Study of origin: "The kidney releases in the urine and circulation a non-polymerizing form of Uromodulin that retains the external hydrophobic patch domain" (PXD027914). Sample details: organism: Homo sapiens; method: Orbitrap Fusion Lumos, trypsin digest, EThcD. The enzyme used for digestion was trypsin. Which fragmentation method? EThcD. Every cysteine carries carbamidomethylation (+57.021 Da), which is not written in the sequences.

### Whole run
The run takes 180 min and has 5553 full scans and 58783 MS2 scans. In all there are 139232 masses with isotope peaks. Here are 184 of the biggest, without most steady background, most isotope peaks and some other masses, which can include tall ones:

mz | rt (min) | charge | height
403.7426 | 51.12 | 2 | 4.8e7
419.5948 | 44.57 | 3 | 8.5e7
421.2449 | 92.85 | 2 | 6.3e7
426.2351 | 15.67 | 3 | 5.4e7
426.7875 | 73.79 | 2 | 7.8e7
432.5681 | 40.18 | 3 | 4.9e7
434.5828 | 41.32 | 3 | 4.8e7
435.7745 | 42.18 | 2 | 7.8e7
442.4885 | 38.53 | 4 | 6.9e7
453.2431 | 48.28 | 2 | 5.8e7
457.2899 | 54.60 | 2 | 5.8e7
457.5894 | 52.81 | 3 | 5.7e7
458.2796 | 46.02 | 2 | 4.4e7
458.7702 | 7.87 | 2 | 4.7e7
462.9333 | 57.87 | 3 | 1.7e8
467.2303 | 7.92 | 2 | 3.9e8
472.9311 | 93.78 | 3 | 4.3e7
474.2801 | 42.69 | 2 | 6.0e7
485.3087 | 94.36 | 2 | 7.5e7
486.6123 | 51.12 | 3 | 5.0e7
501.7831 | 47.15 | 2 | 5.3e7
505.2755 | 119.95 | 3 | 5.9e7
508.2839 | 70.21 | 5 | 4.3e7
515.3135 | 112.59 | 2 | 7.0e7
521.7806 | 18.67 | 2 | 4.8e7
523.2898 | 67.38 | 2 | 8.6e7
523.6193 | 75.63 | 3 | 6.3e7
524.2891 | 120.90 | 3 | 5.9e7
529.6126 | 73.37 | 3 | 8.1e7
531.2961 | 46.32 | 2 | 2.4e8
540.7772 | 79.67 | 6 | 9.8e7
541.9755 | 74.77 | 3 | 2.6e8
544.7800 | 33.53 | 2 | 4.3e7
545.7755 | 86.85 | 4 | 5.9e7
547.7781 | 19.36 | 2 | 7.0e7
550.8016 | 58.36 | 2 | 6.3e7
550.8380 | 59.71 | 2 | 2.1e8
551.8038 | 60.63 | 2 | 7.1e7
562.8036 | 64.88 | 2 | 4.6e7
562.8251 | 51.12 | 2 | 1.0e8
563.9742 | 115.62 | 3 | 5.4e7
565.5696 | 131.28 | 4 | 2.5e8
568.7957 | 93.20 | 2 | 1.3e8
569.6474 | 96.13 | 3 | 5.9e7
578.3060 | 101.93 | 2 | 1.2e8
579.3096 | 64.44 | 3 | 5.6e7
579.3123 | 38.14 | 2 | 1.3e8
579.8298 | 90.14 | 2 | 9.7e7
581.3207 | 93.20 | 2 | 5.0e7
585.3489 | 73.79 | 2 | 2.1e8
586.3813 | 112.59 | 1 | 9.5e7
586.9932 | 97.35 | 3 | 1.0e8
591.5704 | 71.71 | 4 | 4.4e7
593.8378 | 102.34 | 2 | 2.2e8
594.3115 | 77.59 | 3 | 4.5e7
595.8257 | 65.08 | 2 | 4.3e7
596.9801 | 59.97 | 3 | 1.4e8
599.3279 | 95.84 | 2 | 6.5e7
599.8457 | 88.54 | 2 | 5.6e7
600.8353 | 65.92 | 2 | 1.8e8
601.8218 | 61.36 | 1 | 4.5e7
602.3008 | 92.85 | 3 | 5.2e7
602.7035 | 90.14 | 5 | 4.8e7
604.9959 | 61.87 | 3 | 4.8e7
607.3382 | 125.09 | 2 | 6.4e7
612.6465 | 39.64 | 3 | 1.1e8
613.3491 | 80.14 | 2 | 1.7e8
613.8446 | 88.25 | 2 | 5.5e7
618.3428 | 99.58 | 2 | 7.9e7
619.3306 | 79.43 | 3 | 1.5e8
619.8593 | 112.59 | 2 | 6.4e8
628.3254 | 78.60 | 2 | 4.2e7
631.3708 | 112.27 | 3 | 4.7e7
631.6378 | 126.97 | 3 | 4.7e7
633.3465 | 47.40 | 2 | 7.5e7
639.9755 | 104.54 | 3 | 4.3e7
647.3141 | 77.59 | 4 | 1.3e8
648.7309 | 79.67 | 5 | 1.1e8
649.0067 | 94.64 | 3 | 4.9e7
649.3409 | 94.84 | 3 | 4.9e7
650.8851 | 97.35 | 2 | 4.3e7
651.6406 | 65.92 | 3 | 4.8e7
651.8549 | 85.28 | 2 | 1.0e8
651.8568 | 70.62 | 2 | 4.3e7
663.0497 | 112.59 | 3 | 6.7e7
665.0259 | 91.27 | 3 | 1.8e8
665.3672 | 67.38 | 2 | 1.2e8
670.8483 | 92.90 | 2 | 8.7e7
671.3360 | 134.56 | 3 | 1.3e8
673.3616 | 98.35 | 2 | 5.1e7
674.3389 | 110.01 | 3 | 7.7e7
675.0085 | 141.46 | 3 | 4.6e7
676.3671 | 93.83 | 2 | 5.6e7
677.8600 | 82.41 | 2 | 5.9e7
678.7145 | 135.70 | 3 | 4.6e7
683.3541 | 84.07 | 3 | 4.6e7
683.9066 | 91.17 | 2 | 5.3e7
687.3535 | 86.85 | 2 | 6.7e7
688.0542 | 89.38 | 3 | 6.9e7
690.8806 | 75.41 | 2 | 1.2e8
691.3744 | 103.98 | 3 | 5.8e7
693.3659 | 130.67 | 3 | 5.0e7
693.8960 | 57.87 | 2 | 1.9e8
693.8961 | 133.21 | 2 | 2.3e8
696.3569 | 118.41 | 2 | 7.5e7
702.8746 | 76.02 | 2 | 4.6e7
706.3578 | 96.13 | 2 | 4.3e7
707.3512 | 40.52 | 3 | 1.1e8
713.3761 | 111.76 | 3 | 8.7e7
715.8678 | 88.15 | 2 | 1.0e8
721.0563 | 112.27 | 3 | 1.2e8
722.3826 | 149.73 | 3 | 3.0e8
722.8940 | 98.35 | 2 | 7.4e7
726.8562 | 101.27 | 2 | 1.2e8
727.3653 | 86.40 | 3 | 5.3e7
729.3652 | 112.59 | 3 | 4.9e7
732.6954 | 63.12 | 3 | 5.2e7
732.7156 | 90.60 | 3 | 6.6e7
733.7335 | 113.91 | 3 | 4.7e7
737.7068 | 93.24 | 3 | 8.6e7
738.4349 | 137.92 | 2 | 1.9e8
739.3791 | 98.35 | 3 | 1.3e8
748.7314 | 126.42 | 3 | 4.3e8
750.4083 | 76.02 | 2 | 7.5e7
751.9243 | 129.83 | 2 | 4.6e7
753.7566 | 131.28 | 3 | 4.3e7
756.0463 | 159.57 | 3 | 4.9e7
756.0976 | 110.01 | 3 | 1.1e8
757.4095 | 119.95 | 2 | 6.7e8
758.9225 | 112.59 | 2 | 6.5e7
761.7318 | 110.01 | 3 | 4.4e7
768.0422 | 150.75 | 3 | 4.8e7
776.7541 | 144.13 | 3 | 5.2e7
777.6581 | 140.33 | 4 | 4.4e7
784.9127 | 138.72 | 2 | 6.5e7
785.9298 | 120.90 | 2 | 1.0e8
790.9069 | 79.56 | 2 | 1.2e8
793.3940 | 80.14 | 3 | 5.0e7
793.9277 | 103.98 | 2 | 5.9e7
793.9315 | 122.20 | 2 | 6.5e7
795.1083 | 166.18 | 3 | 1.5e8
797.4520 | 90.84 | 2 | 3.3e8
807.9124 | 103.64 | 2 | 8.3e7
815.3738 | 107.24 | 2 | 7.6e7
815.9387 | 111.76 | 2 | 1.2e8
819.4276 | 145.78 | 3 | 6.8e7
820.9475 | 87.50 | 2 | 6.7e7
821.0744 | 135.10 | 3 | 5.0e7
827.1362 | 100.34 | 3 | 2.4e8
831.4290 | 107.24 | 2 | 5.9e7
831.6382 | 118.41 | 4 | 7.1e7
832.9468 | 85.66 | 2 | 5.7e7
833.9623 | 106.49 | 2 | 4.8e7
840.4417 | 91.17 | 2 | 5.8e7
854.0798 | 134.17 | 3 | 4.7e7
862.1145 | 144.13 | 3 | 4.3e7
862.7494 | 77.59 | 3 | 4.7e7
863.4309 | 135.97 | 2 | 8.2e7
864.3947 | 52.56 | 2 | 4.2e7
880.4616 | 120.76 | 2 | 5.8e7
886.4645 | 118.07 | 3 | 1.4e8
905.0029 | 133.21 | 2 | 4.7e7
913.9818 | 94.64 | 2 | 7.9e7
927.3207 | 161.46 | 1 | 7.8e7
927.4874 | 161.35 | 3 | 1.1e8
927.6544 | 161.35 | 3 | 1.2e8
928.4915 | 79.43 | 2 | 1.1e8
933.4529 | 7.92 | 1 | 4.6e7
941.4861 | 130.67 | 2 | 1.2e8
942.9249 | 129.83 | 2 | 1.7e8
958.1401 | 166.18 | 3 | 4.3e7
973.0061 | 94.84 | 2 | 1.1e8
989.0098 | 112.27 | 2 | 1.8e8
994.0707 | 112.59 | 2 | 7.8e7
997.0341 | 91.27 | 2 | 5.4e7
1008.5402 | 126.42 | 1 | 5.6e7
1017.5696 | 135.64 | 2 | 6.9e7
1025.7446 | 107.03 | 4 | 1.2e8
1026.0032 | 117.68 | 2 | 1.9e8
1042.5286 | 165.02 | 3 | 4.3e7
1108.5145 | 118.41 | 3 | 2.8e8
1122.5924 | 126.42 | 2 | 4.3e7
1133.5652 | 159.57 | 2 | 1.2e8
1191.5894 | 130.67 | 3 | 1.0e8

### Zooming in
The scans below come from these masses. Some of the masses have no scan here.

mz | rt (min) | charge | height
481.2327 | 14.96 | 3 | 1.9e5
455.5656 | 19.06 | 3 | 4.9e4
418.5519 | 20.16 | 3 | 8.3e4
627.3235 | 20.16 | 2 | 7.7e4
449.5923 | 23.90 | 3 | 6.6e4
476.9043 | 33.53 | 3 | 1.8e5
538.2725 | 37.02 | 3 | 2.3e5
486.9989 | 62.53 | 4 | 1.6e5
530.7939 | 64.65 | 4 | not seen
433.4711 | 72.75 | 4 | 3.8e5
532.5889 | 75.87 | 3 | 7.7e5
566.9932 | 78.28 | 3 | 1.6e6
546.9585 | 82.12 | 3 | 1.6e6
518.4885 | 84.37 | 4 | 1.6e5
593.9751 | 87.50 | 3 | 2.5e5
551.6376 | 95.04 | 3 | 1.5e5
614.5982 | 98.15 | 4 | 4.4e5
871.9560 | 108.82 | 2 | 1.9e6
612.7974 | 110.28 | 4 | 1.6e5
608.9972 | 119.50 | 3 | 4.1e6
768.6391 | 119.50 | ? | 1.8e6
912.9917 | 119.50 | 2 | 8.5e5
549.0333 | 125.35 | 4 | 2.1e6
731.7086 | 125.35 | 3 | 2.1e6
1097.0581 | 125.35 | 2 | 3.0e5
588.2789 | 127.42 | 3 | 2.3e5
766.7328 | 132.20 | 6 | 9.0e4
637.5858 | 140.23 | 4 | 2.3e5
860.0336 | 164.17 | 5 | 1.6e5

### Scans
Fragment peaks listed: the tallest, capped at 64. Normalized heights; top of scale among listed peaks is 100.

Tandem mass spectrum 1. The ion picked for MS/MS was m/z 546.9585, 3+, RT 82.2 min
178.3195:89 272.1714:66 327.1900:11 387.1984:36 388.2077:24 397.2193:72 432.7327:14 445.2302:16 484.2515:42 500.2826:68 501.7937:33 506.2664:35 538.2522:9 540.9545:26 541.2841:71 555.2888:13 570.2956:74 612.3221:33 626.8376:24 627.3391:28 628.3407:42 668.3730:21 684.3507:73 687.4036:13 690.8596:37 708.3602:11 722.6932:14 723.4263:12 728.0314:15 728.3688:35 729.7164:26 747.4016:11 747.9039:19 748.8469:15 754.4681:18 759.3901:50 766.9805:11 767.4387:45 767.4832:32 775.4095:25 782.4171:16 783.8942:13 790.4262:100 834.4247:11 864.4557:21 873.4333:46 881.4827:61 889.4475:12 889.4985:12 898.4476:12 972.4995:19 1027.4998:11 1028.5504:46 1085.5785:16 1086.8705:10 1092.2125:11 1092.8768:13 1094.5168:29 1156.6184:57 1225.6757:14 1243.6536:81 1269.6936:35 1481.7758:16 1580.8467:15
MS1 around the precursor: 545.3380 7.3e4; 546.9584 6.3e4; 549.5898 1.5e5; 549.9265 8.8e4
Peak assignments: 272.1714 [y2], 387.1984 [y3], 388.2077 [y6^2], 397.2193 [c3], 432.7327 [b8^2], 445.2302 [y7^2], 484.2515 [c4], 500.2826 [y4], 506.2664 [b9^2], 540.9545 [parent-18^3], 541.2841 [parent-17^3], 555.2888 [c5], 570.2956 [b10^2], 612.3221 [z5], 626.8376 [b11^2], 627.3391 [b11^2 M+1], 628.3407 [y5], 668.3730 [c6], 684.3507 [b12^2], 690.8596 [z12^2], 747.4016 [z13^2], 747.9039 [z13^2 M+1], 759.3901 [z6], 767.4387 [c7], 775.4095 [y6], 864.4557 [b8], 873.4333 [z7], 881.4827 [c8], 889.4475 [y7], 972.4995 [z8], 1028.5504 [c9], 1085.5785 [z9], 1156.6184 [c10], 1243.6536 [z11], 1269.6936 [c11], 1481.7758 [c13]
Putative peptide: ELHSAIVNFQIDPR (confident, 99%)

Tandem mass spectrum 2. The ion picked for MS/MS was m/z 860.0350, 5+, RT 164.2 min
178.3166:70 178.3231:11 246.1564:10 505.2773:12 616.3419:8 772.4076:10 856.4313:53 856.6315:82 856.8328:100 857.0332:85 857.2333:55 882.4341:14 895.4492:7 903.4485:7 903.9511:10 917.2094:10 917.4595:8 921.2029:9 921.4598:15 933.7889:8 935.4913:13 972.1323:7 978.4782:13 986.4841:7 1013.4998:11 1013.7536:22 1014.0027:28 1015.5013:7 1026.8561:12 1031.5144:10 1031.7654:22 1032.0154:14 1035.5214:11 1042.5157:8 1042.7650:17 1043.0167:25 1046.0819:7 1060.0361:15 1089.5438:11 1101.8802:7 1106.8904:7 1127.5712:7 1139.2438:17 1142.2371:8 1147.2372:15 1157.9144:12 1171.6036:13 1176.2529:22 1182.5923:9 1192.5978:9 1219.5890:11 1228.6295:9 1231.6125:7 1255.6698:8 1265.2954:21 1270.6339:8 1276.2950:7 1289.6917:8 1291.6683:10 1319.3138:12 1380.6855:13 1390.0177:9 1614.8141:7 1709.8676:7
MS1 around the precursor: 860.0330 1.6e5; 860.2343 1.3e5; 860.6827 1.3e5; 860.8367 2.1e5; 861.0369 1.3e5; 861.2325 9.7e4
Peak assignments: 246.1564 [y2], 505.2773 [c4], 616.3419 [y5], 772.4076 [z7], 856.4313 [parent-18^5], 856.6315 [parent-17^5], 856.8328 [parent-17^5 M+1], 857.0332 [parent-17^5 M+2], 857.2333 [parent-17^5 M+3], 882.4341 [c7], 895.4492 [z25^3], 921.4598 [z17^2], 933.7889 [z26^3], 935.4913 [c16^2], 972.1323 [z27^3], 986.4841 [y18^2], 1015.5013 [z9], 1026.8561 [c27^3], 1031.5144 [y9], 1043.0167 [y19^2], 1106.8904 [y30^3], 1139.2438 [z31^3], 1171.6036 [c20^2], 1219.5890 [z11], 1228.6295 [c21^2], 1255.6698 [c10], 1270.6339 [b34^3], 1276.2950 [c34^3], 1319.3138 [z35^3]
Putative peptide: LNPYTFELFLKDDAKGDPFINESHVVAFGWGTAEQLAR (fairly confident, 90%)

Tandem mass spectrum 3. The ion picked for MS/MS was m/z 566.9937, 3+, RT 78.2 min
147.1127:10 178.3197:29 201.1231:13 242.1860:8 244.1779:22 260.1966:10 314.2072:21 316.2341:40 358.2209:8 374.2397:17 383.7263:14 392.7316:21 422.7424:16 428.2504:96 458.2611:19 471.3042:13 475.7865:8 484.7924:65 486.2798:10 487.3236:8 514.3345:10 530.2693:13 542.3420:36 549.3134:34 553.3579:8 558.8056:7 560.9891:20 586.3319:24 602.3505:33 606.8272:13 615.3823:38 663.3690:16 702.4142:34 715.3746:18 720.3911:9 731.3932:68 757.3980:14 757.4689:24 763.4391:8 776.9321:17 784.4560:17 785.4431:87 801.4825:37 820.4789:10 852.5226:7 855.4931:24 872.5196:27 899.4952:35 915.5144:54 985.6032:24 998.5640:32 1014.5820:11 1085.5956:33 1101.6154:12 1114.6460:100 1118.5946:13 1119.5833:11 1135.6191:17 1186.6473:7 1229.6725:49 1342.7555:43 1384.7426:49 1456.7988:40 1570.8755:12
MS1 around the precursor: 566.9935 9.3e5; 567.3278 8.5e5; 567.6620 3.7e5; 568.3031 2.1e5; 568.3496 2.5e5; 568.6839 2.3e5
Peak assignments: 147.1127 [y1], 242.1860 [b2], 244.1779 [z2], 260.1966 [y2], 316.2341 [c3], 358.2209 [z3], 374.2397 [y3], 383.7263 [b8-18^2], 392.7316 [b8^2], 422.7424 [y7^2], 428.2504 [b9^2], 458.2611 [y8^2], 471.3042 [z4], 475.7865 [b10-18^2], 484.7924 [b10^2], 487.3236 [y4], 514.3345 [c5], 549.3134 [b11^2], 560.9891 [parent-18^3], 586.3319 [z5], 602.3505 [y5], 606.8272 [b12^2], 615.3823 [c6], 663.3690 [b13^2], 702.4142 [c7], 715.3746 [z6], 720.3911 [b14^2], 731.3932 [y6], 776.9321 [b15^2], 784.4560 [b8], 785.4431 [c15^2], 801.4825 [c8], 855.4931 [b9], 872.5196 [c9], 899.4952 [z8], 915.5144 [y8], 985.6032 [c10], 998.5640 [z9], 1014.5820 [y9], 1085.5956 [z10], 1101.6154 [y10], 1114.6460 [c11], 1186.6473 [z11], 1229.6725 [c12], 1342.7555 [c13], 1384.7426 [z13], 1456.7988 [c14], 1570.8755 [z15+1]
Putative peptide: LKGTPTSVALEDLNLK (confident, 99%)

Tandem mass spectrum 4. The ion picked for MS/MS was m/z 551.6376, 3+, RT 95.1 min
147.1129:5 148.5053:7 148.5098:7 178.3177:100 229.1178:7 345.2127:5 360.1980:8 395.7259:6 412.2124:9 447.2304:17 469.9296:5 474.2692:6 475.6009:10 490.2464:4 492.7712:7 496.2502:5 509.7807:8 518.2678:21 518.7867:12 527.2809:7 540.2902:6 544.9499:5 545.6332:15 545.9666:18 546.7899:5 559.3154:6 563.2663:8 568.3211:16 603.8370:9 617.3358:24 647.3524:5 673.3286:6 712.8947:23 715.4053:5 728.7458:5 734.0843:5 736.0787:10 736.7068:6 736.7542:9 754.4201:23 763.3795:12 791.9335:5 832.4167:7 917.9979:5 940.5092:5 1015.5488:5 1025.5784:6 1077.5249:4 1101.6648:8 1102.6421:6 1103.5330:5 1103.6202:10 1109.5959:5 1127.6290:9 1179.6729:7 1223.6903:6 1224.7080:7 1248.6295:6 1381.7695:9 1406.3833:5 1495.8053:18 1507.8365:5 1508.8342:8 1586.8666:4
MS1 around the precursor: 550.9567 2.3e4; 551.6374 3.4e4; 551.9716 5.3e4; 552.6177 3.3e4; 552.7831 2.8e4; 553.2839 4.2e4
Peak assignments: 229.1178 [b2], 360.1980 [y3], 447.2304 [y4], 475.6009 [y14^3], 518.2678 [y5], 527.2809 [c5], 545.6332 [parent-18^3], 545.9666 [parent-17^3], 617.3358 [y6], 712.8947 [y14^2], 715.4053 [z7+1], 754.4201 [z15^2], 940.5092 [c9], 1015.5488 [z10+1], 1127.6290 [z11], 1223.6903 [c12], 1381.7695 [c14], 1495.8053 [c15], 1507.8365 [z15], 1508.8342 [z15+1]
Putative peptide: EVPPSLAQTLVASANR (confident, 99%)

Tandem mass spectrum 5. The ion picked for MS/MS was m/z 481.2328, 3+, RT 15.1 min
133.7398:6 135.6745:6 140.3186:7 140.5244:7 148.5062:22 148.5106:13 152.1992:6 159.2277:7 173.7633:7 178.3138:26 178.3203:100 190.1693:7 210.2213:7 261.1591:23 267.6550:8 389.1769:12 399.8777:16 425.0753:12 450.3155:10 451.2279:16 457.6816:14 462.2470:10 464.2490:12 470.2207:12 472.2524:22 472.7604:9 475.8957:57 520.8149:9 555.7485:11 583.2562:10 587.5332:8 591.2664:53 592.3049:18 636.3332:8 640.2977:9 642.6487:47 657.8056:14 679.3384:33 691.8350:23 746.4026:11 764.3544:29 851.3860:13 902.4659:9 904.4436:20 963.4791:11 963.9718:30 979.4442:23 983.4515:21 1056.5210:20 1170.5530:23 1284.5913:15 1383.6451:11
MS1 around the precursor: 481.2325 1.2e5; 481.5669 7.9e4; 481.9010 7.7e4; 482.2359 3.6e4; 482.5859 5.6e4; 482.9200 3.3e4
Peak assignments: 261.1591 [b2], 464.2490 [c4], 555.7485 [y9^2], 583.2562 [z10^2], 591.2664 [y10^2], 592.3049 [c5], 679.3384 [c6], 764.3544 [z6], 851.3860 [z7], 904.4436 [c8], 979.4442 [z8], 1170.5530 [c10], 1284.5913 [c11]
Putative peptide: FLADQSQPEHNR (confident, 99%)

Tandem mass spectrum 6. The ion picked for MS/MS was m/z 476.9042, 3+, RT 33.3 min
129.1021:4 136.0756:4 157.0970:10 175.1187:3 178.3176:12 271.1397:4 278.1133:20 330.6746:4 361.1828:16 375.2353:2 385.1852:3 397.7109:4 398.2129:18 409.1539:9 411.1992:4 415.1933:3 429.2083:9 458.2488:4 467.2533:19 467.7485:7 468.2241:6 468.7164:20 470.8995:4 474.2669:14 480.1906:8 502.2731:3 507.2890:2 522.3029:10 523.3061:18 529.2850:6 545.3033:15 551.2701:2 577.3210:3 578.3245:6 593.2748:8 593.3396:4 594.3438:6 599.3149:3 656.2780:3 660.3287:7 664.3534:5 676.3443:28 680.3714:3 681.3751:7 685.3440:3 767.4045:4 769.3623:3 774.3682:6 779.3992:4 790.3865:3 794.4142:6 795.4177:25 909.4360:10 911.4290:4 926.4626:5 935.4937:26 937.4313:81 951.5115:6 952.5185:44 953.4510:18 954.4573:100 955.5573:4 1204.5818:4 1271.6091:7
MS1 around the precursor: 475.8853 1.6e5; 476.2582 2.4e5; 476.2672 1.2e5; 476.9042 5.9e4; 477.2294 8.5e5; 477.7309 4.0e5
Peak assignments: 175.1187 [y1], 330.6746 [y6^2], 385.1852 [b7^2], 470.8995 [parent-18^3], 502.2731 [y4], 656.2780 [b6], 769.3623 [b7], 1204.5818 [z11], 1271.6091 [c12]
Putative peptide: AHFNDALSAAQQR (tentative, 55%); else AHFNDALTGAQQR (doubtful, 30%)
The evidence is split between these peptides.

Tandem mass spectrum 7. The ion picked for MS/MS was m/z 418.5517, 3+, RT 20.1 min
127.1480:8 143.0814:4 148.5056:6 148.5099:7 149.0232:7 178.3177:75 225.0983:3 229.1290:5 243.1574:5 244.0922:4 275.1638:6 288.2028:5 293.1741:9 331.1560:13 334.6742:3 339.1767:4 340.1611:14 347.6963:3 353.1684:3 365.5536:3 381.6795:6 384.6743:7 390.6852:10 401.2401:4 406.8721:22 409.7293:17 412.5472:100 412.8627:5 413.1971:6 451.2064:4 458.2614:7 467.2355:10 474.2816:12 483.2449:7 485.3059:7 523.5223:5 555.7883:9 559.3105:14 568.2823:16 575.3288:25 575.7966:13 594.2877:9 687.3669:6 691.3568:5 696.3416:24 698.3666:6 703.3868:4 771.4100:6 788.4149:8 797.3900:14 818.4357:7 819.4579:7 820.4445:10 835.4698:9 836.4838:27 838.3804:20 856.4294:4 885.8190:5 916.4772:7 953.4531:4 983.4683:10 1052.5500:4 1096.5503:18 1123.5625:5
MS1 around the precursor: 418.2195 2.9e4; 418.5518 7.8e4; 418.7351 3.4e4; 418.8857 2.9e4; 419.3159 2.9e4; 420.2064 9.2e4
Peak assignments: 225.0983 [b2], 229.1290 [y3-17^2], 288.2028 [y2], 331.1560 [b6-18^2], 339.1767 [c3], 340.1611 [b6^2], 381.6795 [b7-18^2], 390.6852 [b7^2], 412.5472 [parent-18^3], 458.2614 [z3], 467.2355 [c4], 474.2816 [y3], 559.3105 [z4], 568.2823 [c5], 575.3288 [y4], 575.7966 [z9^2], 687.3669 [z5], 696.3416 [c6], 703.3868 [y5], 788.4149 [z6], 797.3900 [c7], 916.4772 [z7], 983.4683 [c8], 1096.5503 [c9]
Putative peptide: SHPQTQTWLR (confident, 99%)

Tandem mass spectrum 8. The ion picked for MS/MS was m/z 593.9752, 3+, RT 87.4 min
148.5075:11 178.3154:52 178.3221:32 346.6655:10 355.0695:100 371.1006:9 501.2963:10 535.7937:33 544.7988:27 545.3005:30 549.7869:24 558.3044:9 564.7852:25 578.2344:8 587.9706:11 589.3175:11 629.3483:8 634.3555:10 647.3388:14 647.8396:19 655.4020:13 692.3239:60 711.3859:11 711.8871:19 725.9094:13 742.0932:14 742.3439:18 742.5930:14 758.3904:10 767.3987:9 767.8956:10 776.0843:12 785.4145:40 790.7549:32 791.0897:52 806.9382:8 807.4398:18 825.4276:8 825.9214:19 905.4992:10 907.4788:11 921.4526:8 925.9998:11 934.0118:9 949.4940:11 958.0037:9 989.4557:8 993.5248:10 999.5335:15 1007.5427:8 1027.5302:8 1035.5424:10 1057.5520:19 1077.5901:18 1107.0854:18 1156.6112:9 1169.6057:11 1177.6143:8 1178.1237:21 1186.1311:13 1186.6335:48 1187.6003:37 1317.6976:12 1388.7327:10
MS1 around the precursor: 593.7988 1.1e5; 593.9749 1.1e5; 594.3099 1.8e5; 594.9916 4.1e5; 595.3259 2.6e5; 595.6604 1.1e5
Peak assignments: 346.6655 [y6^2], 501.2963 [c4], 535.7937 [b10-18^2], 544.7988 [b10^2], 545.3005 [b10^2 M+1], 587.9706 [parent-18^3], 692.3239 [y6], 767.3987 [z14^2], 767.8956 [z14^2 M+1], 825.9214 [c15^2], 905.4992 [c8], 1317.6976 [c12], 1388.7327 [c13]
Putative peptide: VMRPFVTGSIPDADFK (fairly confident, 90%)

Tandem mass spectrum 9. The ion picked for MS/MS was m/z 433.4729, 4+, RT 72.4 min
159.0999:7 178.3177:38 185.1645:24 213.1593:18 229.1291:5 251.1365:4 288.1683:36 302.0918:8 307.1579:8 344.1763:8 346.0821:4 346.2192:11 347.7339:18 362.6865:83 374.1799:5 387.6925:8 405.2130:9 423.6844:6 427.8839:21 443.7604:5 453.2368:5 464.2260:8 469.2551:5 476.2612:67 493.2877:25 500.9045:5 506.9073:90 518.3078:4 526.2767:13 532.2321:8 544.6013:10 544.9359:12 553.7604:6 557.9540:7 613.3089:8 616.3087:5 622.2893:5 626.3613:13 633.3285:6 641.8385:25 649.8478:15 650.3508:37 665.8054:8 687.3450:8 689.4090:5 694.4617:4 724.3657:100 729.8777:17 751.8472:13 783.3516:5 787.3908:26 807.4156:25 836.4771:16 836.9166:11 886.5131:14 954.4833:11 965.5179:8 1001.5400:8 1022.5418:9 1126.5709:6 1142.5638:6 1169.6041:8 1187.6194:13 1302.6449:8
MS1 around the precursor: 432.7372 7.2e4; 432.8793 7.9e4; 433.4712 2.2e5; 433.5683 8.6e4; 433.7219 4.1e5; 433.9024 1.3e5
Peak assignments: 159.0999 [z1], 185.1645 [a2], 213.1593 [b2], 374.1799 [y5^2], 423.6844 [z6^2], 443.7604 [c8^2], 506.9073 [y12^3], 544.6013 [y13^3], 544.9359 [y13^3 M+1], 553.7604 [z8^2], 622.2893 [z9^2], 626.3613 [c6], 665.8054 [z10^2], 729.8777 [c12^2], 751.8472 [z12^2], 787.3908 [c13^2], 886.5131 [c8], 1001.5400 [c9], 1187.6194 [c10], 1302.6449 [c11]
Putative peptide: VIATSHLFDWDRDR (confident, 99%)

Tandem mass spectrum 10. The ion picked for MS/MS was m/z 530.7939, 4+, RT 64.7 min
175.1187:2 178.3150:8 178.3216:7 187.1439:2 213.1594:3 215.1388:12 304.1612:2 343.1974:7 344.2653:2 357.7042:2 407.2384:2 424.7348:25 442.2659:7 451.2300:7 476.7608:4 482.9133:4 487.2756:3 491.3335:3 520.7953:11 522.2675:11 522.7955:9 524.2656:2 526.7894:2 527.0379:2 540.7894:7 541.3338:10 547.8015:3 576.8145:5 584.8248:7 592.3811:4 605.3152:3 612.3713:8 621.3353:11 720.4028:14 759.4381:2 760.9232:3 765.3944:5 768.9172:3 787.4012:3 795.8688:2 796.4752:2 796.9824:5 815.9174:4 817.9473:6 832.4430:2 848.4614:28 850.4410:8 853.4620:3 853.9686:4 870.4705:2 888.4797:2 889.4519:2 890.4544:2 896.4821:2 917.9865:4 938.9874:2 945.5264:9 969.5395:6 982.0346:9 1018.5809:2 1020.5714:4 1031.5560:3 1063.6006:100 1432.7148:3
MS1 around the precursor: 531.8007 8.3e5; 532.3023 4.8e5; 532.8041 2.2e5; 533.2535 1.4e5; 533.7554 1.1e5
Peak assignments: 175.1187 [y1], 344.2653 [c3], 357.7042 [z6^2], 407.2384 [z7^2], 476.7608 [b8^2], 487.2756 [z4], 491.3335 [c4], 520.7953 [y9^2], 540.7894 [b9^2], 576.8145 [z10^2], 584.8248 [y10^2], 592.3811 [c5], 765.3944 [z13^2], 815.9174 [z14^2], 817.9473 [c14^2], 870.4705 [c7], 889.4519 [z15^2], 917.9865 [c16^2], 938.9874 [z16^2], 969.5395 [c8], 982.0346 [c17^2]
Putative peptide: VKVFTDYVQPNVQVAEKR (confident, 99%)

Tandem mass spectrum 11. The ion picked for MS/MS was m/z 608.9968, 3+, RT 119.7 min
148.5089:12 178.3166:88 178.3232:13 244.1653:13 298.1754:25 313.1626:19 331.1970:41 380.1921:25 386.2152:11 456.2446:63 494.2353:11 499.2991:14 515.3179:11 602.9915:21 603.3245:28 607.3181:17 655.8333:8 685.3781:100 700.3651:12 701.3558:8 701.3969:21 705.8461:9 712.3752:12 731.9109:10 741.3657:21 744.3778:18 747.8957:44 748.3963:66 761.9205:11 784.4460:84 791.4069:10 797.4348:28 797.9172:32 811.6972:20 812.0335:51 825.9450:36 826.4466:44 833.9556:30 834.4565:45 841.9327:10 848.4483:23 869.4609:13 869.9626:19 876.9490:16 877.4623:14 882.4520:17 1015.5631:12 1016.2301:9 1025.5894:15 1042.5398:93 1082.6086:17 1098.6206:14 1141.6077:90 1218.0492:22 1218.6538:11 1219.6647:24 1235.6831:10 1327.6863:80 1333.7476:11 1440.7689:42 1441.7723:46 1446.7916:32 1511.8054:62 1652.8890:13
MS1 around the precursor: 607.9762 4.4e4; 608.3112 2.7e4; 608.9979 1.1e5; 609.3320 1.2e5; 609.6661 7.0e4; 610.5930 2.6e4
Peak assignments: 244.1653 [y2], 331.1970 [y3], 380.1921 [c4], 386.2152 [z4], 494.2353 [c5], 499.2991 [z5], 515.3179 [y5], 602.9915 [parent-18^3], 603.3245 [parent-17^3], 607.3181 [c6], 655.8333 [b12^2], 685.3781 [z6], 701.3969 [y6], 712.3752 [b13^2], 731.9109 [y13^2], 744.3778 [c7], 747.8957 [b14^2], 748.3963 [b14^2 M+1], 784.4460 [z7], 791.4069 [b15^2], 797.4348 [z14^2], 825.9450 [z15^2], 826.4466 [z15^2 M+1], 833.9556 [y15^2], 834.4565 [y15^2 M+1], 848.4483 [c16^2], 869.4609 [z16^2], 869.9626 [z16^2 M+1], 877.4623 [y16^2], 1025.5894 [z9], 1042.5398 [c10], 1082.6086 [z10], 1098.6206 [y10], 1141.6077 [c11], 1218.6538 [y11-17], 1219.6647 [z11], 1235.6831 [y11], 1327.6863 [c12], 1440.7689 [c13], 1441.7723 [c13 M+1], 1446.7916 [z13], 1511.8054 [c14]
Putative peptide: ASGFNLHGLQVWLASPK (confident, 99%)

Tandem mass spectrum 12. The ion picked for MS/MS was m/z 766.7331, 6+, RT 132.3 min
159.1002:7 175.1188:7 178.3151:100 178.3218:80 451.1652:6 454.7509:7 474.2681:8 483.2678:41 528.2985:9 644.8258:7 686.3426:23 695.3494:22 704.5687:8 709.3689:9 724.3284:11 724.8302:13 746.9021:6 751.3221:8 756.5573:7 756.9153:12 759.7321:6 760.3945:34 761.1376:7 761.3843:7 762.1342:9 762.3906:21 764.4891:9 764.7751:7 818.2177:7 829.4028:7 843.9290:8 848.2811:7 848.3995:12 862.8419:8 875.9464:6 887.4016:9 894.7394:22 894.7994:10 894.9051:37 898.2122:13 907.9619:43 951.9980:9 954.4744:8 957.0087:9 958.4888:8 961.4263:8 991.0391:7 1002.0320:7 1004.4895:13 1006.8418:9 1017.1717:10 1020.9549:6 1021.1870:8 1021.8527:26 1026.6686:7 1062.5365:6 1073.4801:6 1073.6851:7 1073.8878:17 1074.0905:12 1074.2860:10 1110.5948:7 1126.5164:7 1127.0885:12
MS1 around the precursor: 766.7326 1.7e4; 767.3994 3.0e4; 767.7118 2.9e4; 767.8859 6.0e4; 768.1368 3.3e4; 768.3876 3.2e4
Peak assignments: no ion series assigned
Putative peptide: unidentified

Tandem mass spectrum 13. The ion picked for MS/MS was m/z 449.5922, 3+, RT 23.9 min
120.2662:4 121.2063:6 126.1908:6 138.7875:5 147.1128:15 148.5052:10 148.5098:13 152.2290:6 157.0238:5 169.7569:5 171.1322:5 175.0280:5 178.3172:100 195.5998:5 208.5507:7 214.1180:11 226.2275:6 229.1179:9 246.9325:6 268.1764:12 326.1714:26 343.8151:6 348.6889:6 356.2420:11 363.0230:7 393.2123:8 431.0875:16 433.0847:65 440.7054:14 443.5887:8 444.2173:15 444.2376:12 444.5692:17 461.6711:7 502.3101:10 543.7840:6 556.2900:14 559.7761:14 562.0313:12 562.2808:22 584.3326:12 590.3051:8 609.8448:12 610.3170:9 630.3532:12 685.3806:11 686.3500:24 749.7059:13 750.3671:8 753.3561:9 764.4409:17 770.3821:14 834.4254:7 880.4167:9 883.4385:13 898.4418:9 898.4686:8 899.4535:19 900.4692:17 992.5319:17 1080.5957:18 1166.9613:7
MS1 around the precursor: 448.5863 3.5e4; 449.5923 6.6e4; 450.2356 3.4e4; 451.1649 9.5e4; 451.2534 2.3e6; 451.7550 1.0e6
Peak assignments: 147.1128 [y1], 268.1764 [c2], 356.2420 [z3], 443.5887 [parent-18^3], 584.3326 [z5], 685.3806 [z6], 764.4409 [c7], 992.5319 [c9], 1080.5957 [z10]
Putative peptide: HLQPIGTMPKPK (doubtful, 30%); else HLQPLGTMPKPK (doubtful, 30%)
Mass alone cannot separate the I and L versions.

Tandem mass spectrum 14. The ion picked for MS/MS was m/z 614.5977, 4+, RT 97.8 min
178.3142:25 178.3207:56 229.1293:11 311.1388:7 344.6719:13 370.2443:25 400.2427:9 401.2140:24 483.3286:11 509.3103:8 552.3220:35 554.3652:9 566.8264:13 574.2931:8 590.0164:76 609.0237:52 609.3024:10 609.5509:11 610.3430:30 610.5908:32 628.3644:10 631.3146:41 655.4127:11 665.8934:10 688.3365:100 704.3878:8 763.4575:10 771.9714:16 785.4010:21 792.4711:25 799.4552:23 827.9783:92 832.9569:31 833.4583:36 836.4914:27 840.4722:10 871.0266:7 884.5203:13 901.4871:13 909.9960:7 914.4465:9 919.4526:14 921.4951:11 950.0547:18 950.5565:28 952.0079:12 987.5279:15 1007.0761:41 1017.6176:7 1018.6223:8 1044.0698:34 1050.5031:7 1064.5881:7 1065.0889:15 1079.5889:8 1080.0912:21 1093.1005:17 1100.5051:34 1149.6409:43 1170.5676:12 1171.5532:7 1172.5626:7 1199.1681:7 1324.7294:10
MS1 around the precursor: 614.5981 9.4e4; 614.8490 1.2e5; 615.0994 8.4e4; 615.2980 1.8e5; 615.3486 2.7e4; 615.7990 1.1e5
Peak assignments: 344.6719 [y7^2], 370.2443 [c4], 401.2140 [y8^2], 483.3286 [c5], 509.3103 [c10^2], 552.3220 [b16^3], 554.3652 [c6], 566.8264 [c11^2], 574.2931 [y5], 590.0164 [b17^3], 609.0237 [b18^3], 610.3430 [parent-17^4], 610.5908 [parent-17^4 M+1], 631.3146 [y6], 655.4127 [c7], 665.8934 [c13^2], 688.3365 [y7], 704.3878 [b21^3], 763.4575 [b15^2], 771.9714 [c15^2], 785.4010 [z8], 792.4711 [c8], 827.9783 [b16^2], 832.9569 [z16^2], 833.4583 [z16^2 M+1], 836.4914 [c16^2], 884.5203 [b17^2], 901.4871 [z17^2], 914.4465 [z9], 950.0547 [c19^2], 950.5565 [c19^2 M+1], 952.0079 [z18^2], 987.5279 [z19^2], 1007.0761 [c20^2], 1017.6176 [c10], 1018.6223 [c10 M+1], 1044.0698 [z20^2], 1064.5881 [c21^2], 1065.0889 [c21^2 M+1], 1079.5889 [z21^2], 1093.1005 [c22^2], 1149.6409 [c23^2], 1324.7294 [z13]
Putative peptide: LPAALATHKPDVVVIELGGNDGLR (confident, 99%)

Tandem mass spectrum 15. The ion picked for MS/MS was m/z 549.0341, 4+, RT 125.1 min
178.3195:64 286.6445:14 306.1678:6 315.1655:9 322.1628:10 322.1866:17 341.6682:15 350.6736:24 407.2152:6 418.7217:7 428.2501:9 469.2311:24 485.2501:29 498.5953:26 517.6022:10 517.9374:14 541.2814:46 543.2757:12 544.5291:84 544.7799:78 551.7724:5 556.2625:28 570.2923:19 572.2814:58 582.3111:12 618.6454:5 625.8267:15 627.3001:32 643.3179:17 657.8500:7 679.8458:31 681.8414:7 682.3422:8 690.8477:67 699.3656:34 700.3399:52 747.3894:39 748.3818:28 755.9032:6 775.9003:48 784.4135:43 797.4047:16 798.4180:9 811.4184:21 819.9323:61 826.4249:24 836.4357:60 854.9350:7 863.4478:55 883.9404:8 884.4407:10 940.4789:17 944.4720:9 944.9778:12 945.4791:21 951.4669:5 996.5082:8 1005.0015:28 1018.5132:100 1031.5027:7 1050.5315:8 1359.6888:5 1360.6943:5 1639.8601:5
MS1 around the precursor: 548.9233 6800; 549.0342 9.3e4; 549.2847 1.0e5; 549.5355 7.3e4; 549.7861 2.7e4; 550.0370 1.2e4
Peak assignments: 286.6445 [y4^2], 306.1678 [z2], 315.1655 [c3], 322.1628 [y5^2], 322.1866 [y2], 341.6682 [y6-18^2], 350.6736 [y6^2], 407.2152 [y7^2], 418.7217 [c7^2], 428.2501 [c4], 469.2311 [z3], 485.2501 [y3], 498.5953 [b13^3], 517.6022 [b14^3], 517.9374 [b14^3 M+1], 541.2814 [b15^3], 543.2757 [c5], 544.5291 [parent-18^4], 544.7799 [parent-17^4], 556.2625 [z4], 570.2923 [b16^3], 572.2814 [y4], 582.3111 [c10^2], 625.8267 [c11^2], 627.3001 [z5], 643.3179 [y5], 679.8458 [z12^2], 681.8414 [b12-18^2], 682.3422 [b12-18^2 M+1], 690.8477 [b12^2], 700.3399 [y6], 747.3894 [b13^2], 748.3818 [z13^2], 755.9032 [c13^2], 775.9003 [b14^2], 784.4135 [c14^2], 797.4047 [z7], 798.4180 [z7+1], 811.4184 [b15^2], 819.9323 [c15^2], 826.4249 [z14^2], 836.4357 [c7], 854.9350 [b16^2], 863.4478 [c16^2], 883.9404 [z15^2], 884.4407 [z15^2 M+1], 940.4789 [z16^2], 944.4720 [z8], 944.9778 [c17^2], 945.4791 [z8+1], 951.4669 [c8], 1005.0015 [z17^2], 1018.5132 [c18^2], 1031.5027 [z9], 1050.5315 [c9], 1359.6888 [z12+1], 1360.6943 [z12+1 M+1]
Putative peptide: APELDRHDVLSFLGASYFR (confident, 98%)

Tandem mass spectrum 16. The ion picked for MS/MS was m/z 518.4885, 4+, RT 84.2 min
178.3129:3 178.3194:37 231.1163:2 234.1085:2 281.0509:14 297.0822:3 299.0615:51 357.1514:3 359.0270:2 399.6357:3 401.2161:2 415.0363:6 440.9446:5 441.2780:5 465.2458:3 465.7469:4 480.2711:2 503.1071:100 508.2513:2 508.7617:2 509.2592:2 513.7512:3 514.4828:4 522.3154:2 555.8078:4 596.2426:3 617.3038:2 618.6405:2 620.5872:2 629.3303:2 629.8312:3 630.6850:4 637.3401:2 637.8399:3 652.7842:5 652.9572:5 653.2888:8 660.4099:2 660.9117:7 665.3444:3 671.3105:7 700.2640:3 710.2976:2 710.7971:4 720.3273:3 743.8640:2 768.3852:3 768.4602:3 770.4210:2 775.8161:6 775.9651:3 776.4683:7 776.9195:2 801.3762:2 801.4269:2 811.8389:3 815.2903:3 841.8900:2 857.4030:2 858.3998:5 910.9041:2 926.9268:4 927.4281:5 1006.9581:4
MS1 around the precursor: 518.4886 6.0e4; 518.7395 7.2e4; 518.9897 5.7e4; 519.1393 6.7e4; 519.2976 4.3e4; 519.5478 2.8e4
Peak assignments: 357.1514 [c3], 399.6357 [b7^2], 522.3154 [z5], 555.8078 [y10^2], 596.2426 [c10^2], 629.3303 [z11^2], 637.3401 [y11^2], 637.8399 [y11^2 M+1], 652.7842 [c11^2], 652.9572 [c17^3], 653.2888 [c17^3 M+1], 700.2640 [c6], 710.2976 [c12^2], 710.7971 [c12^2 M+1], 743.8640 [z13^2], 768.3852 [z7], 775.8161 [c13^2], 801.3762 [z14^2], 815.2903 [c7], 857.4030 [y15-18^2], 858.3998 [z15^2], 926.9268 [z16^2], 927.4281 [z16^2 M+1]
Putative peptide: SDHNDNDYGRLDMAVVHL (confident, 99%)

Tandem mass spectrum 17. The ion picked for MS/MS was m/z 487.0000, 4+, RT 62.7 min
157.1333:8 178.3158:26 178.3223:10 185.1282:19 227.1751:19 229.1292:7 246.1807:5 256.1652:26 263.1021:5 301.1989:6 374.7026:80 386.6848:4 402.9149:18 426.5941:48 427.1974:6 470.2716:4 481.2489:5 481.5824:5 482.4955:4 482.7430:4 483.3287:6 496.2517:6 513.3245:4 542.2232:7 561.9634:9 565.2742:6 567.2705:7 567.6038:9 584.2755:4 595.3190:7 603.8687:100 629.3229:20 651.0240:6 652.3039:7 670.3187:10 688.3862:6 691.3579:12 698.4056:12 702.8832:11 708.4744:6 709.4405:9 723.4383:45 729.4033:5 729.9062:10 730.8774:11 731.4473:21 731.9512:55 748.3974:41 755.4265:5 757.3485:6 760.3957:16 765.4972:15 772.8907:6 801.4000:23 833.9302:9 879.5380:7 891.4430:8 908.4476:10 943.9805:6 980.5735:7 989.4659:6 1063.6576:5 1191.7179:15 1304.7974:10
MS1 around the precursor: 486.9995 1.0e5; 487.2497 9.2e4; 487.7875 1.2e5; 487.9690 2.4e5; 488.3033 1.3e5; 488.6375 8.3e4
Peak assignments: 246.1807 [y2], 263.1021 [b2], 427.1974 [c3], 482.4955 [parent-18^4], 482.7430 [parent-17^4], 496.2517 [z9^2], 542.2232 [c4], 565.2742 [z5], 567.2705 [b15^3], 567.6038 [b15^3 M+1], 595.3190 [z11^2], 652.3039 [z6], 670.3187 [c5], 691.3579 [c12^2], 702.8832 [z13^2], 757.3485 [c6], 760.3957 [z14^2], 772.8907 [c13^2], 801.4000 [c14^2], 833.9302 [z15^2], 891.4430 [z16^2], 908.4476 [c16^2]
Putative peptide: FDFDKSVVKPNSYGDVK (confident, 99%)

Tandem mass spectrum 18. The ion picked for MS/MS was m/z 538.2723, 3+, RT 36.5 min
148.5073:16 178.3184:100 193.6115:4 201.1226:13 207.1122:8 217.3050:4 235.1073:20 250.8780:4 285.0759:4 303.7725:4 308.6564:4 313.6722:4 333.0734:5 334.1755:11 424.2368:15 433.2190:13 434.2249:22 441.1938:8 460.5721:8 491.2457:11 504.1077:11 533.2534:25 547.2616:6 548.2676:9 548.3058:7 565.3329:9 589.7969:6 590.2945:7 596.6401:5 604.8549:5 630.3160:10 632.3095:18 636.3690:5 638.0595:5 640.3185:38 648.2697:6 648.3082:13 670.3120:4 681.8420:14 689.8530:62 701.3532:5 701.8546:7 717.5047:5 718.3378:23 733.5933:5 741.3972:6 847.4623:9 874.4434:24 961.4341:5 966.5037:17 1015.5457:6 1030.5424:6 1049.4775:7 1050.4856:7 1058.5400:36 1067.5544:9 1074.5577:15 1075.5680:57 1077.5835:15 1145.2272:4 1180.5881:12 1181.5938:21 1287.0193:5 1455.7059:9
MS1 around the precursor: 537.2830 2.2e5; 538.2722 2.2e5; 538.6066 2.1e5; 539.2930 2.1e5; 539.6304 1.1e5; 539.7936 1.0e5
Peak assignments: 207.1122 [a2], 235.1073 [b2], 334.1755 [b3], 433.2190 [z3], 434.2249 [z3+1], 441.1938 [y8^2], 491.2457 [z4+1], 533.2534 [y10^2], 547.2616 [z5], 548.2676 [z5+1], 548.3058 [b5], 565.3329 [c5], 589.7969 [y11^2], 590.2945 [y11^2 M+1], 632.3095 [z12^2], 636.3690 [c6], 640.3185 [y12^2], 648.3082 [z6], 681.8420 [z13^2], 689.8530 [y13^2], 966.5037 [c9], 1049.4775 [z10], 1050.4856 [z10+1], 1067.5544 [c10], 1180.5881 [c12-1], 1181.5938 [c12], 1455.7059 [c14]
Putative peptide: AYVTIAIGCTGGHHR (confident, 99%)

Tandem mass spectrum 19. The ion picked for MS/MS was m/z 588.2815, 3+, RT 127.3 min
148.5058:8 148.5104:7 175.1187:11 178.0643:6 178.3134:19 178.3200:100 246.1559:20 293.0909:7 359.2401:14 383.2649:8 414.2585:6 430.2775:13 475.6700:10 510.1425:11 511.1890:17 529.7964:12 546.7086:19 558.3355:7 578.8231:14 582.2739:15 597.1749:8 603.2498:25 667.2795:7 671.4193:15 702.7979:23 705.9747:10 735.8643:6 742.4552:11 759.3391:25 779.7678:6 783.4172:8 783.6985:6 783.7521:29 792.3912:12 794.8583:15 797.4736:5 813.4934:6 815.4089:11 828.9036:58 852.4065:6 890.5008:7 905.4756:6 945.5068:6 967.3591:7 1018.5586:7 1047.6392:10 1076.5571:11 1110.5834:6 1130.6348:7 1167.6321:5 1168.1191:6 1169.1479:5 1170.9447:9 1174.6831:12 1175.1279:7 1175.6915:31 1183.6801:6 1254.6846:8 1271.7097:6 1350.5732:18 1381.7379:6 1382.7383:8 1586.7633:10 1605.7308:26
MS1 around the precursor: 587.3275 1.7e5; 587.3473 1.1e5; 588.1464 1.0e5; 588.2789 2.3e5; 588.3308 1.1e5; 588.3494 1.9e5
Peak assignments: 175.1187 [y1], 178.0643 [c1], 246.1559 [y2], 293.0909 [c2], 359.2401 [y3], 414.2585 [z4], 430.2775 [y4], 510.1425 [c4], 558.3355 [y5], 582.2739 [parent-18^3], 597.1749 [c5], 671.4193 [y6], 735.8643 [y14-17^2], 742.4552 [y7], 797.4736 [z8], 813.4934 [y8], 967.3591 [c8], 1183.6801 [y11], 1254.6846 [z12], 1350.5732 [c12], 1586.7633 [z15], 1605.7308 [c15]
Putative peptide: CDCGSQLEAALQAIAR (confident, 99%)

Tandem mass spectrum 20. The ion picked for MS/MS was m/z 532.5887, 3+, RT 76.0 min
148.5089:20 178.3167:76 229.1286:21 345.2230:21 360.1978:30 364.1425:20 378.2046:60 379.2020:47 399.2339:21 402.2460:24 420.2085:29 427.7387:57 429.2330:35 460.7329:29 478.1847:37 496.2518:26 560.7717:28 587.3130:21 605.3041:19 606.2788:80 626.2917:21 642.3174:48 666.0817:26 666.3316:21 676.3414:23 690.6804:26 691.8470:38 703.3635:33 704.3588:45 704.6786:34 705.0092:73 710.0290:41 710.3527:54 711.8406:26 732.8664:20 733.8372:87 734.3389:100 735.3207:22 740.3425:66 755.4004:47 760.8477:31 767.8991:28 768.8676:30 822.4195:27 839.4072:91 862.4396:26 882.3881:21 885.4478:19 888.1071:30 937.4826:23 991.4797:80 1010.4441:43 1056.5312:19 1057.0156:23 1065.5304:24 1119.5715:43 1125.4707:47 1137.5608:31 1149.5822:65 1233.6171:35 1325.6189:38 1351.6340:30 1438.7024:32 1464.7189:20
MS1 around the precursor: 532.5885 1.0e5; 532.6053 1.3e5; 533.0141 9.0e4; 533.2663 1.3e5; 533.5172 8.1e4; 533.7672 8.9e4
Peak assignments: 364.1425 [c2], 379.2020 [y9^3], 478.1847 [c3], 587.3130 [z5], 606.2788 [c4], 733.8372 [c11^2], 734.3389 [c11^2 M+1], 735.3207 [c5], 862.4396 [z7], 882.3881 [c6], 991.4797 [z8], 1010.4441 [c7], 1119.5715 [z9], 1125.4707 [c8], 1233.6171 [z10], 1351.6340 [c10]
Putative peptide: WCNKEFQDLIDK (confident, 99%)

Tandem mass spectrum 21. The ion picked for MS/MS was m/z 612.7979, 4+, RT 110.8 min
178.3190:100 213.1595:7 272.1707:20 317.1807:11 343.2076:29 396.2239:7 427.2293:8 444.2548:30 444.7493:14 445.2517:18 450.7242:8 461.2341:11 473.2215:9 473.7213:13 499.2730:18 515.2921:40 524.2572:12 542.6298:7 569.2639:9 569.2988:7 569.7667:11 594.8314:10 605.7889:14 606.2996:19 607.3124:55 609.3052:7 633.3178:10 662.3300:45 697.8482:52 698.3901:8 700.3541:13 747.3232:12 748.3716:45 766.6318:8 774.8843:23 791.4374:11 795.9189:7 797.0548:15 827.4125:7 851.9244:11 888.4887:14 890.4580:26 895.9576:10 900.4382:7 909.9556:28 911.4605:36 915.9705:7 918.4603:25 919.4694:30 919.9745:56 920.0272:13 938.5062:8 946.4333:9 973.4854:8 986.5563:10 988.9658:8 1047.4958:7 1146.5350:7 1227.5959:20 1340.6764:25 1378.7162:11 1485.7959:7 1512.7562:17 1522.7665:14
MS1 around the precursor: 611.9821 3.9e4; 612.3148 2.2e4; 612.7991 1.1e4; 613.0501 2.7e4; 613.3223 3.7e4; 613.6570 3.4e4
Peak assignments: no ion series assigned
Putative peptide: no confident match

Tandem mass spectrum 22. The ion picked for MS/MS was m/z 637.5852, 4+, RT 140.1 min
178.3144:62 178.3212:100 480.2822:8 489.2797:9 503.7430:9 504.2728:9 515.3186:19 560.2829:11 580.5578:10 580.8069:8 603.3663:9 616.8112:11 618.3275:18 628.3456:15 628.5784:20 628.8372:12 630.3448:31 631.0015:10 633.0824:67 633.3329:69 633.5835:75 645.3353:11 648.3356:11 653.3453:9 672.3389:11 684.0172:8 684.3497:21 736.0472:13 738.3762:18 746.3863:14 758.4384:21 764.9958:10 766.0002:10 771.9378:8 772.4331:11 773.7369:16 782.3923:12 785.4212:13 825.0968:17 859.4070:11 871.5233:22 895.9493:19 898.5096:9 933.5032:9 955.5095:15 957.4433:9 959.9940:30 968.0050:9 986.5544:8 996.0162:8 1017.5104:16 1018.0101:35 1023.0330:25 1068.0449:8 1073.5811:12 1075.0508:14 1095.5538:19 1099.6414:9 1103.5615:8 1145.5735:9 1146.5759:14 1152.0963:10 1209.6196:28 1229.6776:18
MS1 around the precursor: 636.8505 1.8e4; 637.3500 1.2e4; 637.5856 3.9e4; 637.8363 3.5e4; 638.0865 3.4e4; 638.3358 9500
Peak assignments: 480.2822 [b5-18], 503.7430 [z8^2], 504.2728 [z4], 515.3186 [c5], 560.2829 [z9^2], 580.5578 [y20^4], 580.8069 [y20^4 M+1], 630.3448 [c6], 633.0824 [parent-18^4], 633.3329 [parent-17^4], 633.5835 [parent-17^4 M+1], 645.3353 [z11^2], 648.3356 [b12-18^2], 653.3453 [y11^2], 684.0172 [y17^3], 736.0472 [y19^3], 738.3762 [z12^2], 746.3863 [y6], 758.4384 [c7], 773.7369 [y20^3], 859.4070 [z7], 871.5233 [c8], 895.9493 [z15^2], 959.9940 [z16^2], 968.0050 [y16^2], 986.5544 [c9], 1017.5104 [z17^2], 1018.0101 [z17^2 M+1], 1023.0330 [c18^2], 1073.5811 [c10], 1075.0508 [y18^2], 1095.5538 [z19^2], 1103.5615 [y19^2], 1145.5735 [c20^2], 1152.0963 [z20^2]
Putative peptide: EVLGVDKIDSWAVLFEPENMKK (confident, 99%)

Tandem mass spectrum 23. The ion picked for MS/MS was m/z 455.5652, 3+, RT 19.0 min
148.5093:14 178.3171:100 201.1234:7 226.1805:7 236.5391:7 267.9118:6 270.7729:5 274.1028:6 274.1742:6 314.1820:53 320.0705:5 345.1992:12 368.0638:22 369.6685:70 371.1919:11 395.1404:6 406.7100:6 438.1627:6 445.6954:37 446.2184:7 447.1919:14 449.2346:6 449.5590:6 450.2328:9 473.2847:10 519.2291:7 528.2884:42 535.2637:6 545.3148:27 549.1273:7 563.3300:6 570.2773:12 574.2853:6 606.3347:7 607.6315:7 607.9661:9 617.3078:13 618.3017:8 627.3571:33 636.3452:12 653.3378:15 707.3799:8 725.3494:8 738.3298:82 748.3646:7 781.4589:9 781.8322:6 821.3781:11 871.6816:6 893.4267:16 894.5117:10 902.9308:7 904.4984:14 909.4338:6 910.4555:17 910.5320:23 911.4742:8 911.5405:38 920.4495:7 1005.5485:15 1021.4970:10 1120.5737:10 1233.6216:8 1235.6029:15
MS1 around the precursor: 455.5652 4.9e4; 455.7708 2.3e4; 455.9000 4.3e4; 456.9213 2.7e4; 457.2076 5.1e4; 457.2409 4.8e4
Peak assignments: 201.1234 [internal TV], 314.1820 [b6^2], 345.1992 [c3], 369.6685 [y6^2], 449.5590 [parent-18^3], 528.2884 [b5], 545.3148 [c5], 618.3017 [c11^2], 627.3571 [b6], 707.3799 [b7-17], 738.3298 [y6], 821.3781 [z7], 904.4984 [c8], 920.4495 [z8], 1005.5485 [c9], 1021.4970 [z9], 1120.5737 [c10], 1235.6029 [c11]
Putative peptide: RNGTVVPYTDDK (confident, 98%)

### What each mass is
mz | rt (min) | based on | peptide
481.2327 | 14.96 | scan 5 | FLADQSQPEHNR
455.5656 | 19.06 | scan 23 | RNGTVVPYTDDK
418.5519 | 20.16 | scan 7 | SHPQTQTWLR
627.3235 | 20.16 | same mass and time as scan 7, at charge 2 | SHPQTQTWLR
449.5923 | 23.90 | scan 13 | HLQPIGTMPKPK (only a guess)
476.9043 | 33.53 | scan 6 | AHFNDALSAAQQR (uncertain)
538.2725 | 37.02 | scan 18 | AYVTIAIGCTGGHHR
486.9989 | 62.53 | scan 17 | FDFDKSVVKPNSYGDVK
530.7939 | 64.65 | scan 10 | VKVFTDYVQPNVQVAEKR
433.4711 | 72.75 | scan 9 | VIATSHLFDWDRDR
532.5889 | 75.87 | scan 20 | WCNKEFQDLIDK
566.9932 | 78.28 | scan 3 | LKGTPTSVALEDLNLK
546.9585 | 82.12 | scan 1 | ELHSAIVNFQIDPR
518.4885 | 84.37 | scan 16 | SDHNDNDYGRLDMAVVHL
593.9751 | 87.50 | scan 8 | VMRPFVTGSIPDADFK
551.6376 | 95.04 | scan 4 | EVPPSLAQTLVASANR
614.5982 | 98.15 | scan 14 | LPAALATHKPDVVVIELGGNDGLR
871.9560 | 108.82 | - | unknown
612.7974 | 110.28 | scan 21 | unknown
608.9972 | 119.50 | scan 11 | ASGFNLHGLQVWLASPK
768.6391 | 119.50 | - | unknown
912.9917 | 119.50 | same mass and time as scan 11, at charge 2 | ASGFNLHGLQVWLASPK
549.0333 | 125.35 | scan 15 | APELDRHDVLSFLGASYFR
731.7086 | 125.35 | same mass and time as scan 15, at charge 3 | APELDRHDVLSFLGASYFR
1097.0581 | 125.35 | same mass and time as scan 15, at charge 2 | APELDRHDVLSFLGASYFR
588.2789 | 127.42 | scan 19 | CDCGSQLEAALQAIAR
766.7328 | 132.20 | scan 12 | unknown
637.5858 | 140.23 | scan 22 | EVLGVDKIDSWAVLFEPENMKK
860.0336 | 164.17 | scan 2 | LNPYTFELFLKDDAKGDPFINESHVVAFGWGTAEQLAR